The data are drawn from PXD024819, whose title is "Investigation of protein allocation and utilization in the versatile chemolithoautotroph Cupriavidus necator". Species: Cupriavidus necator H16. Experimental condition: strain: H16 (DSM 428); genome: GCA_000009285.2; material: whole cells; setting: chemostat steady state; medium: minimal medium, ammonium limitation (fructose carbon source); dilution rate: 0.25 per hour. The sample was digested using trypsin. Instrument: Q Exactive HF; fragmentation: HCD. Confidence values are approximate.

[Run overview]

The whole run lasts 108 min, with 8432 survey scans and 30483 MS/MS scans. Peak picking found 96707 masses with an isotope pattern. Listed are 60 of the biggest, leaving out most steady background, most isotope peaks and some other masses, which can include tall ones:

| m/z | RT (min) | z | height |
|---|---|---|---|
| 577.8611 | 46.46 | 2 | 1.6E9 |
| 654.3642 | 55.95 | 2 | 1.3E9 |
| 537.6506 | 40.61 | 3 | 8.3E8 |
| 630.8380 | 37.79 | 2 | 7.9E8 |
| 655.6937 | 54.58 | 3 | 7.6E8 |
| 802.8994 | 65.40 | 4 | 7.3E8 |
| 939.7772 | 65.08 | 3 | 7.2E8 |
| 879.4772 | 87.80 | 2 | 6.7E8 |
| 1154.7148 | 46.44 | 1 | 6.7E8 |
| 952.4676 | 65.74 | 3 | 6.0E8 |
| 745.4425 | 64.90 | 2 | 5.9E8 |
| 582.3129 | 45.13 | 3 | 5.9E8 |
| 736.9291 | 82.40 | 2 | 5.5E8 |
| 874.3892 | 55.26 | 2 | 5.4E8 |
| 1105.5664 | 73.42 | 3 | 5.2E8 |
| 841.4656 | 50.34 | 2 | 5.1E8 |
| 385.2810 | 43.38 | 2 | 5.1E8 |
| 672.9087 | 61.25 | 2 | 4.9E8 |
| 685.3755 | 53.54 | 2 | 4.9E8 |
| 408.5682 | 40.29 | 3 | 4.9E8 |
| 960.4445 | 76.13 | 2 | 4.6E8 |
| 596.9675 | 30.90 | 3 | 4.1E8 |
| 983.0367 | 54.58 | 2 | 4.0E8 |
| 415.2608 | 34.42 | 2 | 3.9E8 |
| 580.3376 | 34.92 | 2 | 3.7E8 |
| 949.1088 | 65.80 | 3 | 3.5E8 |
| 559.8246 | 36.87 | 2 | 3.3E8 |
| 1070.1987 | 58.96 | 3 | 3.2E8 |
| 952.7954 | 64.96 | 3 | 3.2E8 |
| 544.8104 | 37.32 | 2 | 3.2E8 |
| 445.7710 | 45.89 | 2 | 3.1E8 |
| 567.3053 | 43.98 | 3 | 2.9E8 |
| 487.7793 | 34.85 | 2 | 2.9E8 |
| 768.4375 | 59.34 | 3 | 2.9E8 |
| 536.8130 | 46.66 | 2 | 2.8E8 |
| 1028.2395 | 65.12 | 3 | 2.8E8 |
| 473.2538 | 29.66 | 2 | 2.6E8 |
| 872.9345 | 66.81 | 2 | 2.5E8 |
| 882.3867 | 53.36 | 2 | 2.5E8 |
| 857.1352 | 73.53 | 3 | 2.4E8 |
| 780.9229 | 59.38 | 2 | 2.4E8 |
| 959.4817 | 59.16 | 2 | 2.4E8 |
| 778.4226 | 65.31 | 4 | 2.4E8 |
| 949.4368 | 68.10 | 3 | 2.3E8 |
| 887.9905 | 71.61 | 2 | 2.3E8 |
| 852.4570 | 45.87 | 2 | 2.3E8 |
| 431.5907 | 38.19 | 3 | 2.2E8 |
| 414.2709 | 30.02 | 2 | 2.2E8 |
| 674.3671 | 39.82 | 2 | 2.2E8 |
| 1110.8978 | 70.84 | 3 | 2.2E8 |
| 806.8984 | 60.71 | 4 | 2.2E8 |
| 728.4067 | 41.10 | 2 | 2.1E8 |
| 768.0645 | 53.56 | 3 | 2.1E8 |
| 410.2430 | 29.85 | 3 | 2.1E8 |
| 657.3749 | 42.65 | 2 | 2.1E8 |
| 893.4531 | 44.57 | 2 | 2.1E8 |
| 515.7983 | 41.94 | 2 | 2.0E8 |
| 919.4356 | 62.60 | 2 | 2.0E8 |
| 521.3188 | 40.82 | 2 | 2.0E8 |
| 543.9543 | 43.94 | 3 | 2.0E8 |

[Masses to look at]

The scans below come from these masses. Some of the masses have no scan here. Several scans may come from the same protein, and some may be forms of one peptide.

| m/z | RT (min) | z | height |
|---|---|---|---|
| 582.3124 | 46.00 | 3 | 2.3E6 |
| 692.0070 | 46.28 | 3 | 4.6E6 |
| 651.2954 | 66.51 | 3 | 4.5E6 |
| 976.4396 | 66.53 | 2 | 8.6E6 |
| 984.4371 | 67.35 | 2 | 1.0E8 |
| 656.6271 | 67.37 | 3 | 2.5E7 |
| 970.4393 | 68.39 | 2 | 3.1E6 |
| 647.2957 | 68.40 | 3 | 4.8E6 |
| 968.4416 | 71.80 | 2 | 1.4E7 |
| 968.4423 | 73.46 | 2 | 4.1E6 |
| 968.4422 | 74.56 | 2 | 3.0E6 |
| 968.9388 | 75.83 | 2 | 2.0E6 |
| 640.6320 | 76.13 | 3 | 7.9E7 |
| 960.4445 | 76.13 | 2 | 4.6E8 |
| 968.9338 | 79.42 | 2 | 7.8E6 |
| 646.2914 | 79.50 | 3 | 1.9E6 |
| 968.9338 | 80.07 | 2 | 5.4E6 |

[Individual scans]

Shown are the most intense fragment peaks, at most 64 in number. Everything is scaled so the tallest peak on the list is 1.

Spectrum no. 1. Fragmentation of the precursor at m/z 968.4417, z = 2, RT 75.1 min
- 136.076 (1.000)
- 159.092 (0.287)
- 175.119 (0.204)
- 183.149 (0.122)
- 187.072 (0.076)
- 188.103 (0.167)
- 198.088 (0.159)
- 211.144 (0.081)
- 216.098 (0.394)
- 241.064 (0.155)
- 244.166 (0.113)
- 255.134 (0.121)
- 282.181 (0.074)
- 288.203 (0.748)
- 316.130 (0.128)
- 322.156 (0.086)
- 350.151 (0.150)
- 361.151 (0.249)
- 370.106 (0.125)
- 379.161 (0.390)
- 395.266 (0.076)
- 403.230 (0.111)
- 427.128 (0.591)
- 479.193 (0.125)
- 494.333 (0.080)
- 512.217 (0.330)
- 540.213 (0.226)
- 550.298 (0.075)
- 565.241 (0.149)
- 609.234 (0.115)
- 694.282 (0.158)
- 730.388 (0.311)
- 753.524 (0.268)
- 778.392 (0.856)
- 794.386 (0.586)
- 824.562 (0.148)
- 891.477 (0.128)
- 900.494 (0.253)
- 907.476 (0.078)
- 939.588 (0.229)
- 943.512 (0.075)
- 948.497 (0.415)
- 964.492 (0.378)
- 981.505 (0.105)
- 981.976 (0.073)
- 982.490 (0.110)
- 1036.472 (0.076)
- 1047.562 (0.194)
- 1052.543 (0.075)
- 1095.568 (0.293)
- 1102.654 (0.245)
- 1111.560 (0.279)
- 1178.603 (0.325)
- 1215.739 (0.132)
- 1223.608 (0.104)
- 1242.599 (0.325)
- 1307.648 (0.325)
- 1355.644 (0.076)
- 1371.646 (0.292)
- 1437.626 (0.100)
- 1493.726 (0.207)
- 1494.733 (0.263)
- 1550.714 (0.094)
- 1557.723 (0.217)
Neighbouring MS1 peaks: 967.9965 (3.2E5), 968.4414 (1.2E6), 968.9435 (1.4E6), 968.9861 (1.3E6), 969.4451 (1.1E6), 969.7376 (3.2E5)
Candidate peptides:
  NTYWEM(+15.99)FGLPMFDLR, 0.80
  NTYWEMFGLPM(+15.99)FDLR, 0.20
The peaks do not settle the modification site.
Source protein: Ribulose bisphosphate carboxylase small subunit, plasmid (cbbS, Q59102)
Interpreted peaks (best match): 175.119 is y1 | 288.203 is y2 | 403.230 is y3 | 550.298 is y4 | 778.392 is y6 | 891.477 is y7 | 948.497 is y8 | 1095.568 is y9 | 1242.599 is y10 | 1371.646 is y11 | 1557.723 is y12 | 216.098 is b2 | 379.161 is b3 | 565.241 is b4 | 694.282 is b5 | 1178.603 is y10-CH4SO | 1307.648 is y11-CH4SO | 1493.726 is y12-CH4SO | 198.088 is b2-H2O | 361.151 is b3-H2O | 188.103 is a2 | 183.149 is internal LP-CO | 211.144 is internal LP | 316.130 is internal WE | 322.156 is internal YW-CO | 350.151 is internal YW | 479.193 is internal YWE | 136.076 is imm. Y | 159.092 is imm. W | 1494.733 is y12-CH4SO M+1

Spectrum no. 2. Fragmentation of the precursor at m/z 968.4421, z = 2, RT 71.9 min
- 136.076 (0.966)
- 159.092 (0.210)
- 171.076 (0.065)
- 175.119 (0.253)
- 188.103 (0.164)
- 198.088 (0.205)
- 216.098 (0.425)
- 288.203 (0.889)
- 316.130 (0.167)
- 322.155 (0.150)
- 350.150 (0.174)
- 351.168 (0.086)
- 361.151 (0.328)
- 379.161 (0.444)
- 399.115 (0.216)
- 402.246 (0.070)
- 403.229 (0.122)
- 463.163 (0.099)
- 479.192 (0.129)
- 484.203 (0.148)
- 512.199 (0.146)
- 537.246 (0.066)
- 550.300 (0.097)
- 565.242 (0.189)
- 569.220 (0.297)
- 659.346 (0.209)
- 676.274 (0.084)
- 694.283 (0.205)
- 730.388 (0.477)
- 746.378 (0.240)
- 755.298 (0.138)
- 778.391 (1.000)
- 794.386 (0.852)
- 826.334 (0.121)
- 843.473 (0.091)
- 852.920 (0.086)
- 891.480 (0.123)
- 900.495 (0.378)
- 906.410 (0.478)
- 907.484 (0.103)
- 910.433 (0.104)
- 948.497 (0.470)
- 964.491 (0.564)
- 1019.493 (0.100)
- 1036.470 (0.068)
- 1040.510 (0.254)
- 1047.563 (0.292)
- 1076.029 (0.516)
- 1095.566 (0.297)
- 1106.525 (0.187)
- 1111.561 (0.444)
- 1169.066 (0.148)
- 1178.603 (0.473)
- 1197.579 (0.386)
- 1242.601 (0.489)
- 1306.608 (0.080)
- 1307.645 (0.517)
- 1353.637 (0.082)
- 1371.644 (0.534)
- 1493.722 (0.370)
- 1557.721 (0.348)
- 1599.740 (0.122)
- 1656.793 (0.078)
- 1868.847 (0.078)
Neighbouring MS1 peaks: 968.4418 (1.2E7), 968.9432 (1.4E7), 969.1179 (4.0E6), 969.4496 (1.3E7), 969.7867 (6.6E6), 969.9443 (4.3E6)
Candidate peptides:
  NTYWEMFGLPM(+15.99)FDLR, 0.65
  NTYWEM(+15.99)FGLPMFDLR, 0.30
The peaks do not settle the modification site.
Source protein: Ribulose bisphosphate carboxylase small subunit, plasmid (cbbS, Q59102)
Interpreted peaks (best match): 175.119 is y1 | 288.203 is y2 | 403.229 is y3 | 550.300 is y4 | 794.386 is y6 | 964.491 is y8 | 1111.561 is y9 | 1242.601 is y10 | 1371.644 is y11 | 1557.721 is y12 | 216.098 is b2 | 379.161 is b3 | 565.242 is b4 | 694.283 is b5 | 730.388 is y6-CH4SO | 843.473 is y7-CH4SO | 900.495 is y8-CH4SO | 1047.563 is y9-CH4SO | 1178.603 is y10-CH4SO | 1307.645 is y11-CH4SO | 1353.637 is y11-H2O | 1493.722 is y12-CH4SO | 1656.793 is y13-CH4SO | 198.088 is b2-H2O | 361.151 is b3-H2O | 676.274 is b5-H2O | 188.103 is a2 | 351.168 is a3 | 537.246 is a4 | 316.130 is internal WE | 322.155 is internal YW-CO | 350.150 is internal YW | 479.192 is internal YWE | 136.076 is imm. Y | 159.092 is imm. W

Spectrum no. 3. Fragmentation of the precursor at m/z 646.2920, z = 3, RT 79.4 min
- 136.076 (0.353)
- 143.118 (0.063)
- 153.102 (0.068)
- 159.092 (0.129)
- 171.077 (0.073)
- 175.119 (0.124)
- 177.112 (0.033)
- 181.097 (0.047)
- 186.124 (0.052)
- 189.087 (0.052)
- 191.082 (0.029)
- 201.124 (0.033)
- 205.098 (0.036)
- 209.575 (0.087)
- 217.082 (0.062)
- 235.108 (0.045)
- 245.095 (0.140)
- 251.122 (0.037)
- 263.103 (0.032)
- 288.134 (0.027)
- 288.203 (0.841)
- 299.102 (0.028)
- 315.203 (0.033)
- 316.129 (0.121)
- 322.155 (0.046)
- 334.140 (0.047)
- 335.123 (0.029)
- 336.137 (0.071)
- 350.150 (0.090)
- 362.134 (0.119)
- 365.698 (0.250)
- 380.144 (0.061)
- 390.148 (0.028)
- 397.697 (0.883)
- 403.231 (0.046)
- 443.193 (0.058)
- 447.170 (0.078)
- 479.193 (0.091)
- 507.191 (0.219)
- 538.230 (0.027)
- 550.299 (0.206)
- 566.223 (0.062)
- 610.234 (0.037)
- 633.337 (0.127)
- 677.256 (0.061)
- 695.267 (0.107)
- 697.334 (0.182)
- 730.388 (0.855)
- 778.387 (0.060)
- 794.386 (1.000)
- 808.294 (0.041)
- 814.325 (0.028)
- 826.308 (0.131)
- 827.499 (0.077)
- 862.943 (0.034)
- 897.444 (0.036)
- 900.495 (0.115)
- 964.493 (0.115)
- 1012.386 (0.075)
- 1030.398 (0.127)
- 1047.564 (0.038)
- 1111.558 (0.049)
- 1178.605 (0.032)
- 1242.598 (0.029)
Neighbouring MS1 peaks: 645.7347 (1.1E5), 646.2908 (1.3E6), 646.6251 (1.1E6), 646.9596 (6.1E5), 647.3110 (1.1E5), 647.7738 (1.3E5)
Candidate peptides:
  N(+0.98)TYWEMFGLPM(+15.99)FDLR, 0.99
Source protein: Ribulose bisphosphate carboxylase small subunit, plasmid (cbbS, Q59102)
Interpreted peaks: 175.119 is y1 | 288.203 is y2 | 403.231 is y3 | 550.299 is y4 | 697.334 is y5 | 794.386 is y6 | 397.697 is y6²⁺ | 964.493 is y8 | 1111.558 is y9 | 1242.598 is y10 | 217.082 is b2 | 380.144 is b3 | 566.223 is b4 | 695.267 is b5 | 826.308 is b6 | 1030.398 is b8 | 633.337 is y5-CH4SO | 730.388 is y6-CH4SO | 365.698 is y6-CH4SO²⁺ | 900.495 is y8-CH4SO | 1047.564 is y9-CH4SO | 1178.605 is y10-CH4SO | 362.134 is b3-H2O | 677.256 is b5-H2O | 808.294 is b6-H2O | 1012.386 is b8-H2O | 189.087 is a2 | 538.230 is a4 | 205.098 is internal FG | 235.108 is internal FD-CO | 245.095 is internal PM(+15.99) | 263.103 is internal FD | 288.134 is internal WE-CO | 316.129 is internal WE | 322.155 is internal YW-CO | 336.137 is internal MFG | 350.150 is internal YW | 447.170 is internal WEM | 479.193 is internal YWE | 507.191 is internal PM(+15.99)FD | 610.234 is internal YWEM | 136.076 is imm. Y | 159.092 is imm. W

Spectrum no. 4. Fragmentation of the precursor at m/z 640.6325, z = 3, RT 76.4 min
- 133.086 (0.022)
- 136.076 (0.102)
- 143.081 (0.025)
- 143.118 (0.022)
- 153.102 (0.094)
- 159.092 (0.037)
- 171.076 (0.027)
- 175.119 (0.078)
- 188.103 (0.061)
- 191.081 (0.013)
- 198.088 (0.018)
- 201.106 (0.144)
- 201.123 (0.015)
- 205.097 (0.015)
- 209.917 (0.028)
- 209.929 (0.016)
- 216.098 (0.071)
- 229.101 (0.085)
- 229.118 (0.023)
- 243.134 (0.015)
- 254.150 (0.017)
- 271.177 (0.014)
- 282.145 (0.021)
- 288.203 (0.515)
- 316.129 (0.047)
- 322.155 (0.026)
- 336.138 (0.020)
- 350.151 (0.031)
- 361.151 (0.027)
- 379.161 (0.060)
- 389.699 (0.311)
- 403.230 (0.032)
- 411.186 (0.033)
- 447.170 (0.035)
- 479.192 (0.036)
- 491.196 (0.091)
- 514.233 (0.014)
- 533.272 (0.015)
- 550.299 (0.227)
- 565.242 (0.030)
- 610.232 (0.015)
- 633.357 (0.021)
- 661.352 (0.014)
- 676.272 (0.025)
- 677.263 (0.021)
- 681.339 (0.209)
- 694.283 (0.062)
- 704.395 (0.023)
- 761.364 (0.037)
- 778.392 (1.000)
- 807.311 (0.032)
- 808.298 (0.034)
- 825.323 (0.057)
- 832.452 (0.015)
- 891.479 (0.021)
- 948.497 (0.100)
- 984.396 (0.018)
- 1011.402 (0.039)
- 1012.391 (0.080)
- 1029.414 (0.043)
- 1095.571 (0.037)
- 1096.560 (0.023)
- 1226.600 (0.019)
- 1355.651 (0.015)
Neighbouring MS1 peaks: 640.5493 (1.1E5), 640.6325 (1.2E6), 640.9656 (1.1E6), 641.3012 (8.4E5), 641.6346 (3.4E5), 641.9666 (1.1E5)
Compared with scan 3, this peptide measures about 16.98 Da lighter. Recurring here: scan 3's y1, y2, y3 and y4.
Candidate peptides:
  NTYWEMFGLPMFDLR, 0.99
Source protein: Ribulose bisphosphate carboxylase small subunit, plasmid (cbbS, Q59102)
Interpreted peaks: 175.119 is y1 | 288.203 is y2 | 403.230 is y3 | 550.299 is y4 | 681.339 is y5 | 778.392 is y6 | 389.699 is y6²⁺ | 891.479 is y7 | 948.497 is y8 | 1095.571 is y9 | 1226.600 is y10 | 1355.651 is y11 | 216.098 is b2 | 379.161 is b3 | 565.242 is b4 | 694.283 is b5 | 825.323 is b6 | 1029.414 is b8 | 271.177 is y2-NH3 | 533.272 is y4-NH3 | 761.364 is y6-NH3 | 198.088 is b2-H2O | 361.151 is b3-H2O | 676.272 is b5-H2O | 677.263 is b5-NH3 | 807.311 is b6-H2O | 808.298 is b6-NH3 | 1011.402 is b8-H2O | 1012.391 is b8-NH3 | 188.103 is a2 | 201.106 is internal PM-CO | 201.123 is internal DL-CO | 205.097 is internal FG | 229.101 is internal PM | 229.118 is internal DL | 316.129 is internal WE | 322.155 is internal YW-CO | 336.138 is internal MFG | 350.151 is internal YW | 447.170 is internal WEM | 479.192 is internal YWE | 491.196 is internal PMFD | 610.232 is internal YWEM | 136.076 is imm. Y | 159.092 is imm. W

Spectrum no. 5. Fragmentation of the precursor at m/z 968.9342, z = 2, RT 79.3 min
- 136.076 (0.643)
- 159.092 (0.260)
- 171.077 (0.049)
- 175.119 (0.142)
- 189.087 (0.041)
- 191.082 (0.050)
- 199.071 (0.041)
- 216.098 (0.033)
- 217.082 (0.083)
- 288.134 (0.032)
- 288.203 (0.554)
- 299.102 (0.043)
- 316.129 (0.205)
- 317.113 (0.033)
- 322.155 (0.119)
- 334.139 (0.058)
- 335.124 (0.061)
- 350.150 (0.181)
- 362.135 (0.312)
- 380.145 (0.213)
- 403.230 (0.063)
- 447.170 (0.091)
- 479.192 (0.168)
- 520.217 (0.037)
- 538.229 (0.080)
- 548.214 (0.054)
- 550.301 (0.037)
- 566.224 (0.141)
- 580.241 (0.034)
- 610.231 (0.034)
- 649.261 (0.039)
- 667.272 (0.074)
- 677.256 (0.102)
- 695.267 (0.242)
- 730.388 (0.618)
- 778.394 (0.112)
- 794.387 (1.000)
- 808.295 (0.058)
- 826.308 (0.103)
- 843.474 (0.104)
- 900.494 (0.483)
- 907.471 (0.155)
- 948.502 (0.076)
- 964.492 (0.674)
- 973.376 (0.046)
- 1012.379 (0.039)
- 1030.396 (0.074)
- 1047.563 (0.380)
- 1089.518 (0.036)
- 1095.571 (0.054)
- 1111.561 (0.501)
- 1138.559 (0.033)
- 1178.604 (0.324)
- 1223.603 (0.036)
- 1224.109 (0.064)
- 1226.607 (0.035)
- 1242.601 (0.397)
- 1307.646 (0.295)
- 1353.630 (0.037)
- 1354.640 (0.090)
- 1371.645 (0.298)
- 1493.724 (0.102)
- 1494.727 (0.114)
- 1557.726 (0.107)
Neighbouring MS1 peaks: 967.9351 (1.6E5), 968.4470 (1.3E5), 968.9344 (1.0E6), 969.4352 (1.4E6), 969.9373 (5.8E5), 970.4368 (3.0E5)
Same neutral mass as scan 3, at another charge and at about the same time. Shared peaks include scan 3's y1, y2, y3, y4, y6, y8, y9 and y10.
Candidate peptides:
  N(+0.98)TYWEMFGLPM(+15.99)FDLR, 0.99
Source protein: Ribulose bisphosphate carboxylase small subunit, plasmid (cbbS, Q59102)
Interpreted peaks: 175.119 is y1 | 288.203 is y2 | 403.230 is y3 | 550.301 is y4 | 794.387 is y6 | 907.471 is y7 | 964.492 is y8 | 1111.561 is y9 | 1242.601 is y10 | 1371.645 is y11 | 1557.726 is y12 | 217.082 is b2 | 380.145 is b3 | 566.224 is b4 | 695.267 is b5 | 826.308 is b6 | 973.376 is b7 | 1030.396 is b8 | 730.388 is y6-CH4SO | 843.474 is y7-CH4SO | 900.494 is y8-CH4SO | 1047.563 is y9-CH4SO | 1178.604 is y10-CH4SO | 1307.646 is y11-CH4SO | 1353.630 is y11-H2O | 1493.724 is y12-CH4SO | 199.071 is b2-H2O | 362.135 is b3-H2O | 548.214 is b4-H2O | 677.256 is b5-H2O | 808.295 is b6-H2O | 1012.379 is b8-H2O | 189.087 is a2 | 538.229 is a4 | 667.272 is a5 | 288.134 is internal WE-CO | 316.129 is internal WE | 322.155 is internal YW-CO | 350.150 is internal YW | 447.170 is internal WEM | 479.192 is internal YWE | 580.241 is internal TYWE | 610.231 is internal YWEM | 136.076 is imm. Y | 159.092 is imm. W | 1494.727 is y12-CH4SO M+1

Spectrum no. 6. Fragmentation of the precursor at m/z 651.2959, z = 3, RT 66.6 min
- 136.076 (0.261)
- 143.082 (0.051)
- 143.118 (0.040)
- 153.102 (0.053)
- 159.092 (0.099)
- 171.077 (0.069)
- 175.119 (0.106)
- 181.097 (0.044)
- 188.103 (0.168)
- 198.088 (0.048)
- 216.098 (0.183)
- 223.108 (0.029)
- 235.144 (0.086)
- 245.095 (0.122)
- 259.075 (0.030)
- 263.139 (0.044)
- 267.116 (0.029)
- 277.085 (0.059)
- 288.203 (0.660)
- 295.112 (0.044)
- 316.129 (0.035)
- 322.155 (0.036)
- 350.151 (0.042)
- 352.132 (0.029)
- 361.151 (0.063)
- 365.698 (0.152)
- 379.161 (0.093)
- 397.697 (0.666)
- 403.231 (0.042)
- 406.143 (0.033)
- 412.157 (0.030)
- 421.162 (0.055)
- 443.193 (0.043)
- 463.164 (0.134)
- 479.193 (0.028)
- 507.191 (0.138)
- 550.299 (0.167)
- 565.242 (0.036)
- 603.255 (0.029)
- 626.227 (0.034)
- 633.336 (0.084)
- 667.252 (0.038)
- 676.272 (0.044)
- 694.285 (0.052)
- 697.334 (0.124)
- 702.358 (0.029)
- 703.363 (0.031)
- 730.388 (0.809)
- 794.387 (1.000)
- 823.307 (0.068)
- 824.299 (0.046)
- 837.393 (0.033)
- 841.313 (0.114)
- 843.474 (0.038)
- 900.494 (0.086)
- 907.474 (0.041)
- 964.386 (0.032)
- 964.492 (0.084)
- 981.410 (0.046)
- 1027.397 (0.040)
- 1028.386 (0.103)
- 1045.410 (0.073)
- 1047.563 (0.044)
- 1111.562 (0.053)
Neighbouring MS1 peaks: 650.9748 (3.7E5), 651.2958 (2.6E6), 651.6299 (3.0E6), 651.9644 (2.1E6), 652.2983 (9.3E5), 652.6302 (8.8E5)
Relative to scan 3, the neutral mass is about 15.01 Da heavier. Recurring here: that scan's y2, y3, y4, y5, y6, y6²⁺, y8 and y9. Moved by the same mass: scan 3's b6 to 841.313, b8 to 1045.410.
Candidate peptides:
  NTYWEM(+15.99)FGLPM(+15.99)FDLR, 0.99
Source protein: Ribulose bisphosphate carboxylase small subunit, plasmid (cbbS, Q59102)
Interpreted peaks: 175.119 is y1 | 288.203 is y2 | 403.231 is y3 | 550.299 is y4 | 697.334 is y5 | 794.387 is y6 | 397.697 is y6²⁺ | 907.474 is y7 | 964.492 is y8 | 1111.562 is y9 | 216.098 is b2 | 379.161 is b3 | 565.242 is b4 | 694.285 is b5 | 841.313 is b6 | 1045.410 is b8 | 633.336 is y5-CH4SO | 730.388 is y6-CH4SO | 365.698 is y6-CH4SO²⁺ | 843.474 is y7-CH4SO | 900.494 is y8-CH4SO | 1047.563 is y9-CH4SO | 198.088 is b2-H2O | 361.151 is b3-H2O | 676.272 is b5-H2O | 823.307 is b6-H2O | 824.299 is b6-NH3 | 981.410 is b8-CH4SO | 1027.397 is b8-H2O | 1028.386 is b8-NH3 | 188.103 is a2 | 245.095 is internal PM(+15.99) | 259.075 is internal EM(+15.99)-H2O | 267.116 is internal M(+15.99)F-CO | 277.085 is internal EM(+15.99) | 295.112 is internal M(+15.99)F | 316.129 is internal WE | 322.155 is internal YW-CO | 350.151 is internal YW | 352.132 is internal M(+15.99)FG | 463.164 is internal WEM(+15.99) | 479.193 is internal YWE | 507.191 is internal PM(+15.99)FD | 626.227 is internal YWEM(+15.99) | 136.076 is imm. Y | 159.092 is imm. W

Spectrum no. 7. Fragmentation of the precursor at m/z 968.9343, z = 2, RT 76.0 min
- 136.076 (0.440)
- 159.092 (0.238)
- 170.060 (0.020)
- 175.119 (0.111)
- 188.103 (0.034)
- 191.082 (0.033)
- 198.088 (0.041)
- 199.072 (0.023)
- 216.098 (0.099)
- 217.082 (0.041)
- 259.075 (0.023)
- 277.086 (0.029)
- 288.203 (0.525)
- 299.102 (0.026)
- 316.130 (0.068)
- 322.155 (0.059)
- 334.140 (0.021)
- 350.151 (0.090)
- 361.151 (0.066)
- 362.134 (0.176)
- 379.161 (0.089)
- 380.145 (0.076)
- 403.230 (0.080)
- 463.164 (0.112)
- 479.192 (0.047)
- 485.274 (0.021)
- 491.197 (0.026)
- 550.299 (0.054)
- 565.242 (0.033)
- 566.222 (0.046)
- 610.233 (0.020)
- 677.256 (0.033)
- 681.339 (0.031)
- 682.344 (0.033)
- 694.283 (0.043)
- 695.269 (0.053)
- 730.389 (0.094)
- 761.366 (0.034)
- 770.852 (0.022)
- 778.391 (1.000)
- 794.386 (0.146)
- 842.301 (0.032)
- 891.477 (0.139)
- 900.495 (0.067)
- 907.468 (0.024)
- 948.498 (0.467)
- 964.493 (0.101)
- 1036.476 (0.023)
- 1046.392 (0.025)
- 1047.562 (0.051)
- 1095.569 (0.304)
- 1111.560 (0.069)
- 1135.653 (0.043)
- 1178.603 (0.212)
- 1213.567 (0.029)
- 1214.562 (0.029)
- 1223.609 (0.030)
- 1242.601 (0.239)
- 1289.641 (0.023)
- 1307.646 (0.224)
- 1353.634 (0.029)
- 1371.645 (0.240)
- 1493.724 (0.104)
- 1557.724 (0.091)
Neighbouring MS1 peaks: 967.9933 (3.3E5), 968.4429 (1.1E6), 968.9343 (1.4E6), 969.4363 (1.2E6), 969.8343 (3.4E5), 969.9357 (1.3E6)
The same neutral mass as scan 3, at another charge, but 3 min earlier. A modification may sit on another residue here, which would move the fragments between the two sites. Recurring here: scan 3's b3, b4, b5, y1, y2, y3, y4 and y10.
Candidate peptides:
  N(+0.98)TYWEM(+15.99)FGLPMFDLR, 0.95
Source protein: Ribulose bisphosphate carboxylase small subunit, plasmid (cbbS, Q59102)
Interpreted peaks: 175.119 is y1 | 288.203 is y2 | 403.230 is y3 | 550.299 is y4 | 681.339 is y5 | 778.391 is y6 | 891.477 is y7 | 948.498 is y8 | 1095.569 is y9 | 1242.601 is y10 | 1371.645 is y11 | 1557.724 is y12 | 217.082 is b2 | 380.145 is b3 | 566.222 is b4 | 695.269 is b5 | 842.301 is b6 | 1046.392 is b8 | 761.366 is y6-NH3 | 1178.603 is y10-CH4SO | 1307.646 is y11-CH4SO | 1353.634 is y11-H2O | 1493.724 is y12-CH4SO | 770.852 is y12-NH3²⁺ | 199.072 is b2-H2O | 362.134 is b3-H2O | 677.256 is b5-H2O | 259.075 is internal EM(+15.99)-H2O | 277.086 is internal EM(+15.99) | 316.130 is internal WE | 322.155 is internal YW-CO | 350.151 is internal YW | 463.164 is internal WEM(+15.99) | 479.192 is internal YWE | 491.197 is internal PMFD | 610.233 is internal WEM(+15.99)F | 136.076 is imm. Y | 159.092 is imm. W

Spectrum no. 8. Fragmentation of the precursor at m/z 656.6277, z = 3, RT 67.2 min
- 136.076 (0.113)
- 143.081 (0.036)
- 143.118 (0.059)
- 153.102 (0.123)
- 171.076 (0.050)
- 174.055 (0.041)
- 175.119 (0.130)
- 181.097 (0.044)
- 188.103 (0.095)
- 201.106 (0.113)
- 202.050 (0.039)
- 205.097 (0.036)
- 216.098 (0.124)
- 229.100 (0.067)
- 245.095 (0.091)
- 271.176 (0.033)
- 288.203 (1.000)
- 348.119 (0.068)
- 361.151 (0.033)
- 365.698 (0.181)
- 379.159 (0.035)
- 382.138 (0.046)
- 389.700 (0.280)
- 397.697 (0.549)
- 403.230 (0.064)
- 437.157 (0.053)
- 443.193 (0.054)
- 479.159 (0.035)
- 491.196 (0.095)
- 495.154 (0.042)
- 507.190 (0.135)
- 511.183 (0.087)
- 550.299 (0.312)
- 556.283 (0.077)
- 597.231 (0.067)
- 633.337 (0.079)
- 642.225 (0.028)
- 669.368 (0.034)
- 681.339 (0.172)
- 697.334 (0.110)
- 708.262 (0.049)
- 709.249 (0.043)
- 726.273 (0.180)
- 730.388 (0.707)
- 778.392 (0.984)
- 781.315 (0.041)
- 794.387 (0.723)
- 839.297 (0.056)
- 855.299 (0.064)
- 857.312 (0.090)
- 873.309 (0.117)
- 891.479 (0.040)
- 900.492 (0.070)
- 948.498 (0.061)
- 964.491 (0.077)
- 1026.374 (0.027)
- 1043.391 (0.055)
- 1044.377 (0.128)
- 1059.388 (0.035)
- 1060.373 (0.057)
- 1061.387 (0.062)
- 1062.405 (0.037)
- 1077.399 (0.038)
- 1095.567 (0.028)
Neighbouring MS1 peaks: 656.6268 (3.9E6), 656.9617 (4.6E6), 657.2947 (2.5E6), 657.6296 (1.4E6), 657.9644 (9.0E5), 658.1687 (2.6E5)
Compared with scan 6, the neutral mass is about 16.00 Da heavier. The peaks in common include that scan's b2, b3, y1, y2, y3 and y4.
Candidate peptides:
  NTYW(+31.99)EM(+15.99)FGLPMFDLR, 0.90
Source protein: Ribulose bisphosphate carboxylase small subunit, plasmid (cbbS, Q59102)
Interpreted peaks: 175.119 is y1 | 288.203 is y2 | 403.230 is y3 | 550.299 is y4 | 681.339 is y5 | 778.392 is y6 | 389.700 is y6²⁺ | 891.479 is y7 | 948.498 is y8 | 1095.567 is y9 | 216.098 is b2 | 379.159 is b3 | 597.231 is b4 | 726.273 is b5 | 873.309 is b6 | 1077.399 is b8 | 271.176 is y2-NH3 | 361.151 is b3-H2O | 708.262 is b5-H2O | 709.249 is b5-NH3 | 855.299 is b6-H2O | 1059.388 is b8-H2O | 1060.373 is b8-NH3 | 188.103 is a2 | 201.106 is internal PM-CO | 205.097 is internal FG | 229.100 is internal PM | 348.119 is internal W(+31.99)E | 382.138 is internal YW(+31.99) | 491.196 is internal PMFD | 495.154 is internal W(+31.99)EM(+15.99) | 511.183 is internal YW(+31.99)E | 642.225 is internal W(+31.99)EM(+15.99)F | 136.076 is imm. Y

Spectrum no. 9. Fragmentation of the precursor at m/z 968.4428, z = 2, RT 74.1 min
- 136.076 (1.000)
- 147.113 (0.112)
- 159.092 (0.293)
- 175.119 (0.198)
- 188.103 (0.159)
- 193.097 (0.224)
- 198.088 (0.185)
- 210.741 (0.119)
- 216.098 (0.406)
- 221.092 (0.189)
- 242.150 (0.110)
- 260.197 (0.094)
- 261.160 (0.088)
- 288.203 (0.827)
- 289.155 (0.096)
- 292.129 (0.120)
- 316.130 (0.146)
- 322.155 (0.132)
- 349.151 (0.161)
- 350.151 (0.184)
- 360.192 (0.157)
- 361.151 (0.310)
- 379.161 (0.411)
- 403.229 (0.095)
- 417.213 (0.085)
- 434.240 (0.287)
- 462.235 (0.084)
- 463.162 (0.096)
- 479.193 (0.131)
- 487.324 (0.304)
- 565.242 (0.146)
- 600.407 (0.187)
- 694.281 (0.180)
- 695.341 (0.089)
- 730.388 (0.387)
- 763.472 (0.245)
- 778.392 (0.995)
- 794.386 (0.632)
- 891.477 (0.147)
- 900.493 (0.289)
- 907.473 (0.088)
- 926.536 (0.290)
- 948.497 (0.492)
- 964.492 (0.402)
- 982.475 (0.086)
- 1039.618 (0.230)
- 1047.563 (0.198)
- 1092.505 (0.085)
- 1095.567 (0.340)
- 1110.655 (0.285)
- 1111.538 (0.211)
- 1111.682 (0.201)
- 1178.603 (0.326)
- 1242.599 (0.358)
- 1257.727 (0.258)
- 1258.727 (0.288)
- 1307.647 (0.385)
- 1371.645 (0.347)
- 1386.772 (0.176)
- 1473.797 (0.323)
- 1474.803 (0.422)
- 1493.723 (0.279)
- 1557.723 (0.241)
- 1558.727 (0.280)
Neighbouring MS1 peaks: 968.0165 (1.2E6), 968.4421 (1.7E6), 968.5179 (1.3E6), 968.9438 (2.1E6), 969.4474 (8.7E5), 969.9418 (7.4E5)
Relative to scan 6, the neutral mass is about 15.99 Da lighter. Shared peaks include that scan's b2, b3, b4, b5, y1, y2 and y3. Shifted by that mass: scan 6's y6 to 778.392, y7 to 891.477, y8 to 948.497, y9 to 1095.567.
Candidate peptides:
  NTYWEM(+15.99)FGLPMFDLR, 0.98
Source protein: Ribulose bisphosphate carboxylase small subunit, plasmid (cbbS, Q59102)
Interpreted peaks: 175.119 is y1 | 288.203 is y2 | 403.229 is y3 | 778.392 is y6 | 891.477 is y7 | 948.497 is y8 | 1095.567 is y9 | 1242.599 is y10 | 1371.645 is y11 | 1557.723 is y12 | 216.098 is b2 | 379.161 is b3 | 565.242 is b4 | 694.281 is b5 | 1178.603 is y10-CH4SO | 1307.647 is y11-CH4SO | 1493.723 is y12-CH4SO | 198.088 is b2-H2O | 361.151 is b3-H2O | 188.103 is a2 | 316.130 is internal WE | 322.155 is internal YW-CO | 350.151 is internal YW | 463.162 is internal WEM(+15.99) | 479.193 is internal YWE | 136.076 is imm. Y | 159.092 is imm. W | 1558.727 is y12 M+1

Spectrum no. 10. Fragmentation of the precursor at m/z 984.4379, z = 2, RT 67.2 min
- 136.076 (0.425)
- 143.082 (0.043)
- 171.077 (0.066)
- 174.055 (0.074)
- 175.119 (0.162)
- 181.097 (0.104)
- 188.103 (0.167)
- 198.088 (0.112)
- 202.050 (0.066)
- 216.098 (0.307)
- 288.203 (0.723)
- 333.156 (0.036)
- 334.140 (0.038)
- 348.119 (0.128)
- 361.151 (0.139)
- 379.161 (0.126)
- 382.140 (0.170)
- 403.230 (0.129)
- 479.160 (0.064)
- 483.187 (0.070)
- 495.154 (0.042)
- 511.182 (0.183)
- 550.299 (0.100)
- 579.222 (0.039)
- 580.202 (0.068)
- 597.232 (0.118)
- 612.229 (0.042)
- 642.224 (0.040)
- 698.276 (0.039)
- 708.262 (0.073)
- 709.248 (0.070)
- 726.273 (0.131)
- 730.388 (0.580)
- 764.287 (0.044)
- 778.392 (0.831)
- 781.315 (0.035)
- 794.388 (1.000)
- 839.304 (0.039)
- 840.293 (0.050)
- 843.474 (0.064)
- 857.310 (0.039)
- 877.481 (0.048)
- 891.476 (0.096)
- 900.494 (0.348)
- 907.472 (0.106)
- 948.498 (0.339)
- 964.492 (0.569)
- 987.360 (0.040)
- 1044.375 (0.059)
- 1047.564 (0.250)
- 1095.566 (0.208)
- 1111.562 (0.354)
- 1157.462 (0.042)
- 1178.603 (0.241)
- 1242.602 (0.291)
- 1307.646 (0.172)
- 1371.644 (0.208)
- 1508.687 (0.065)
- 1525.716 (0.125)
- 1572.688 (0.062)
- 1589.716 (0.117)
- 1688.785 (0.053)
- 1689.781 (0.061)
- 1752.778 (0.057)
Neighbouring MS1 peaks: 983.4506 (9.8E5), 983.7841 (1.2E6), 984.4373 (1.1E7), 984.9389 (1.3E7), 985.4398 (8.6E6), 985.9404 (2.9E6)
Same neutral mass as scan 8, at another charge and at about the same time. A modification may sit on another residue here, which would move the fragments between the two sites. Recurring here: scan 8's b2, b3, b4, b5, y1, y2, y3 and y4.
Candidate peptides:
  NTYW(+31.99)EMFGLPM(+15.99)FDLR, 0.90
Source protein: Ribulose bisphosphate carboxylase small subunit, plasmid (cbbS, Q59102)
Interpreted peaks: 175.119 is y1 | 288.203 is y2 | 403.230 is y3 | 550.299 is y4 | 794.388 is y6 | 907.472 is y7 | 964.492 is y8 | 1111.562 is y9 | 1242.602 is y10 | 1371.644 is y11 | 1589.716 is y12 | 1752.778 is y13 | 216.098 is b2 | 379.161 is b3 | 597.232 is b4 | 726.273 is b5 | 857.310 is b6 | 730.388 is y6-CH4SO | 843.474 is y7-CH4SO | 900.494 is y8-CH4SO | 1047.564 is y9-CH4SO | 1178.603 is y10-CH4SO | 1307.646 is y11-CH4SO | 1525.716 is y12-CH4SO | 1572.688 is y12-NH3 | 1688.785 is y13-CH4SO | 198.088 is b2-H2O | 361.151 is b3-H2O | 579.222 is b4-H2O | 580.202 is b4-NH3 | 708.262 is b5-H2O | 709.248 is b5-NH3 | 839.304 is b6-H2O | 840.293 is b6-NH3 | 987.360 is b7-NH3 | 1044.375 is b8-NH3 | 1157.462 is b9-NH3 | 188.103 is a2 | 698.276 is a5 | 348.119 is internal W(+31.99)E | 382.140 is internal YW(+31.99) | 479.160 is internal W(+31.99)EM | 483.187 is internal TYW(+31.99) | 511.182 is internal YW(+31.99)E | 612.229 is internal TYW(+31.99)E | 642.224 is internal YW(+31.99)EM | 136.076 is imm. Y | 1689.781 is y13-CH4SO M+1

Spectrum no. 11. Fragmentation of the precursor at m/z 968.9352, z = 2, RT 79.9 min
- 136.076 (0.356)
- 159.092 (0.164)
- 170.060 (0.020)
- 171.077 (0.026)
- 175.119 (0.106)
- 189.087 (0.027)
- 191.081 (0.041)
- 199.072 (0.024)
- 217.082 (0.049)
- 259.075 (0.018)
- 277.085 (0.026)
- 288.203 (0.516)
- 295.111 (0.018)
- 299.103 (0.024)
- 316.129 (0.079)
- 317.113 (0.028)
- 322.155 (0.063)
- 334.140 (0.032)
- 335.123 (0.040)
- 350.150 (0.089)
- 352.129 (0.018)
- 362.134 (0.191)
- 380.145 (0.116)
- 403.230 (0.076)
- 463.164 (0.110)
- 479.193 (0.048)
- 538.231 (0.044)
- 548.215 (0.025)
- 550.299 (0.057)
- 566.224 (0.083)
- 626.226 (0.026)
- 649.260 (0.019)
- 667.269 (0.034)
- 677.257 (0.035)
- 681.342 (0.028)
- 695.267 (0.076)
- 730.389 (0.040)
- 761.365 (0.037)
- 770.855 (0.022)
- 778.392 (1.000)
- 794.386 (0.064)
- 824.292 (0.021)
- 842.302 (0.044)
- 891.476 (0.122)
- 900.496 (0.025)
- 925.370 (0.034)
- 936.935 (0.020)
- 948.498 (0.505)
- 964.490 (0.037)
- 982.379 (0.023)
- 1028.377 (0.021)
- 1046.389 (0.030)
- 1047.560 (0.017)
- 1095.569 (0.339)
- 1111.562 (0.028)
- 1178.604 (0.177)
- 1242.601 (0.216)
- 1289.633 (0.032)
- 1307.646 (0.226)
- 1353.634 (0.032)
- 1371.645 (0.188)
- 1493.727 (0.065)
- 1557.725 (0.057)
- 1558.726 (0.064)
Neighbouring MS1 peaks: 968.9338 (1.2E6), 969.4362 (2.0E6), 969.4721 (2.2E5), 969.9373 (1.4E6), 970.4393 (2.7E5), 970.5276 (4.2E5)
Same neutral mass as scan 3, at another charge and at about the same time. A modification may sit on another residue here, which would move the fragments between the two sites. Recurring here: scan 3's b3, b4, b5, y1, y2, y3, y4 and y10.
Candidate peptides:
  N(+0.98)TYWEM(+15.99)FGLPMFDLR, 0.99
Source protein: Ribulose bisphosphate carboxylase small subunit, plasmid (cbbS, Q59102)
Interpreted peaks: 175.119 is y1 | 288.203 is y2 | 403.230 is y3 | 550.299 is y4 | 681.342 is y5 | 778.392 is y6 | 891.476 is y7 | 948.498 is y8 | 1095.569 is y9 | 1242.601 is y10 | 1371.645 is y11 | 1557.725 is y12 | 217.082 is b2 | 380.145 is b3 | 566.224 is b4 | 695.267 is b5 | 842.302 is b6 | 1046.389 is b8 | 761.365 is y6-NH3 | 1178.604 is y10-CH4SO | 1307.646 is y11-CH4SO | 1353.634 is y11-H2O | 1493.727 is y12-CH4SO | 770.855 is y12-NH3²⁺ | 199.072 is b2-H2O | 362.134 is b3-H2O | 548.215 is b4-H2O | 677.257 is b5-H2O | 824.292 is b6-H2O | 925.370 is b7-CH4SO | 1028.377 is b8-H2O | 189.087 is a2 | 538.231 is a4 | 667.269 is a5 | 936.935 is precursor-CH4SO²⁺ | 259.075 is internal EM(+15.99)-H2O | 277.085 is internal EM(+15.99) | 295.111 is internal M(+15.99)F | 316.129 is internal WE | 322.155 is internal YW-CO | 350.150 is internal YW | 463.164 is internal WEM(+15.99) | 479.193 is internal YWE | 626.226 is internal YWEM(+15.99) | 136.076 is imm. Y | 159.092 is imm. W | 1558.726 is y12 M+1

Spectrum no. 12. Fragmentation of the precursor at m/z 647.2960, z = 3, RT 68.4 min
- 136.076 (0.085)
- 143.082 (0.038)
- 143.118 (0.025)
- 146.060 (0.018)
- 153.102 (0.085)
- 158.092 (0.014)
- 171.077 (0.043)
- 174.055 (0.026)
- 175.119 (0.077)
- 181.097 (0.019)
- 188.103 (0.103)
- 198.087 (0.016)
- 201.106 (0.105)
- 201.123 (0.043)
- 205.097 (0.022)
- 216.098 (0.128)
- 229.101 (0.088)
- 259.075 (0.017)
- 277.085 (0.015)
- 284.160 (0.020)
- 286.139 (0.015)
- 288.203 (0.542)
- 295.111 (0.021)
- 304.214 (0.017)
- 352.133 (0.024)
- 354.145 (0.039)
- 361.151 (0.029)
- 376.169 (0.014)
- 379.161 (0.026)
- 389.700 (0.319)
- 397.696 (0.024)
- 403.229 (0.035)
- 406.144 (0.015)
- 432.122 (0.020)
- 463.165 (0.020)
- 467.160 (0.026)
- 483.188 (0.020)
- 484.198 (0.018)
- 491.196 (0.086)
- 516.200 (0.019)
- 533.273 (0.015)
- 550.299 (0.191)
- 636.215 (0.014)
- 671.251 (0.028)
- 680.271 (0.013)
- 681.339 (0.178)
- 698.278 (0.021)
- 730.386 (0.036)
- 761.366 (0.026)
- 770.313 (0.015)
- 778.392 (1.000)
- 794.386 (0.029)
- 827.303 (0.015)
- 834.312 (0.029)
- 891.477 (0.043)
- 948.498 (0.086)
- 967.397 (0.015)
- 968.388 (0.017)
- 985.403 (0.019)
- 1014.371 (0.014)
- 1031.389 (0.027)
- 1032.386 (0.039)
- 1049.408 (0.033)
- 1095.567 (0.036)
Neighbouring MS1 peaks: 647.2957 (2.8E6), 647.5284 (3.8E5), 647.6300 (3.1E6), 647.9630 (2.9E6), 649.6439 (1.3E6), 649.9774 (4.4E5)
Relative to scan 9, the neutral mass is about 4.00 Da heavier. The peaks in common include that scan's b3, y1, y2, y3, y6, y7, y8 and y9. Shifted by that mass: that scan's b5 to 698.278.
Candidate peptides:
  NTYW(+3.99)EM(+15.99)FGLPMFDLR, 0.90
Source protein: Ribulose bisphosphate carboxylase small subunit, plasmid (cbbS, Q59102)
Interpreted peaks: 175.119 is y1 | 288.203 is y2 | 403.229 is y3 | 550.299 is y4 | 681.339 is y5 | 778.392 is y6 | 389.700 is y6²⁺ | 891.477 is y7 | 948.498 is y8 | 1095.567 is y9 | 216.098 is b2 | 379.161 is b3 | 698.278 is b5 | 1049.408 is b8 | 158.092 is y1-NH3 | 533.273 is y4-NH3 | 761.366 is y6-NH3 | 198.087 is b2-H2O | 361.151 is b3-H2O | 680.271 is b5-H2O | 827.303 is b6-H2O | 985.403 is b8-CH4SO | 1031.389 is b8-H2O | 1032.386 is b8-NH3 | 188.103 is a2 | 201.106 is internal PM-CO | 205.097 is internal FG | 229.101 is internal PM | 259.075 is internal EM(+15.99)-H2O | 277.085 is internal EM(+15.99) | 295.111 is internal M(+15.99)F | 352.133 is internal M(+15.99)FG | 354.145 is internal YW(+3.99) | 376.169 is internal PMF | 467.160 is internal W(+3.99)EM(+15.99) | 483.188 is internal YW(+3.99)E | 491.196 is internal PMFD | 136.076 is imm. Y

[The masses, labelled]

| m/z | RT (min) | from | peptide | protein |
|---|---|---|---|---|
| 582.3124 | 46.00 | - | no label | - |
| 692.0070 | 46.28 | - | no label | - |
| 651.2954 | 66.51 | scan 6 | NTYWEM(+15.99)FGLPM(+15.99)FDLR | cbbS |
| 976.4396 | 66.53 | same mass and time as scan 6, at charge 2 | NTYWEM(+15.99)FGLPM(+15.99)FDLR | cbbS |
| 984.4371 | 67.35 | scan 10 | NTYW(+31.99)EMFGLPM(+15.99)FDLR | cbbS |
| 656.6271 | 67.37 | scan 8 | NTYW(+31.99)EM(+15.99)FGLPMFDLR | cbbS |
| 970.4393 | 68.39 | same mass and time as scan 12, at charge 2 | NTYW(+3.99)EM(+15.99)FGLPMFDLR | cbbS |
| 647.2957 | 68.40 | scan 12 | NTYW(+3.99)EM(+15.99)FGLPMFDLR | cbbS |
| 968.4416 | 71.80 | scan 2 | NTYWEMFGLPM(+15.99)FDLR (site uncertain) | cbbS |
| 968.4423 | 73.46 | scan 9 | NTYWEM(+15.99)FGLPMFDLR | cbbS |
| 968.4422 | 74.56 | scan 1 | NTYWEM(+15.99)FGLPMFDLR (site uncertain) | cbbS |
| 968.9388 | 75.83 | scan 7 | N(+0.98)TYWEM(+15.99)FGLPMFDLR | cbbS |
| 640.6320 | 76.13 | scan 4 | NTYWEMFGLPMFDLR | cbbS |
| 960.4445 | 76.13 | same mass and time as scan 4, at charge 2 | NTYWEMFGLPMFDLR | cbbS |
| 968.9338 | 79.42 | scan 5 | N(+0.98)TYWEMFGLPM(+15.99)FDLR | cbbS |
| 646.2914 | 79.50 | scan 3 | N(+0.98)TYWEMFGLPM(+15.99)FDLR | cbbS |
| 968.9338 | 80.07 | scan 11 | N(+0.98)TYWEM(+15.99)FGLPMFDLR | cbbS |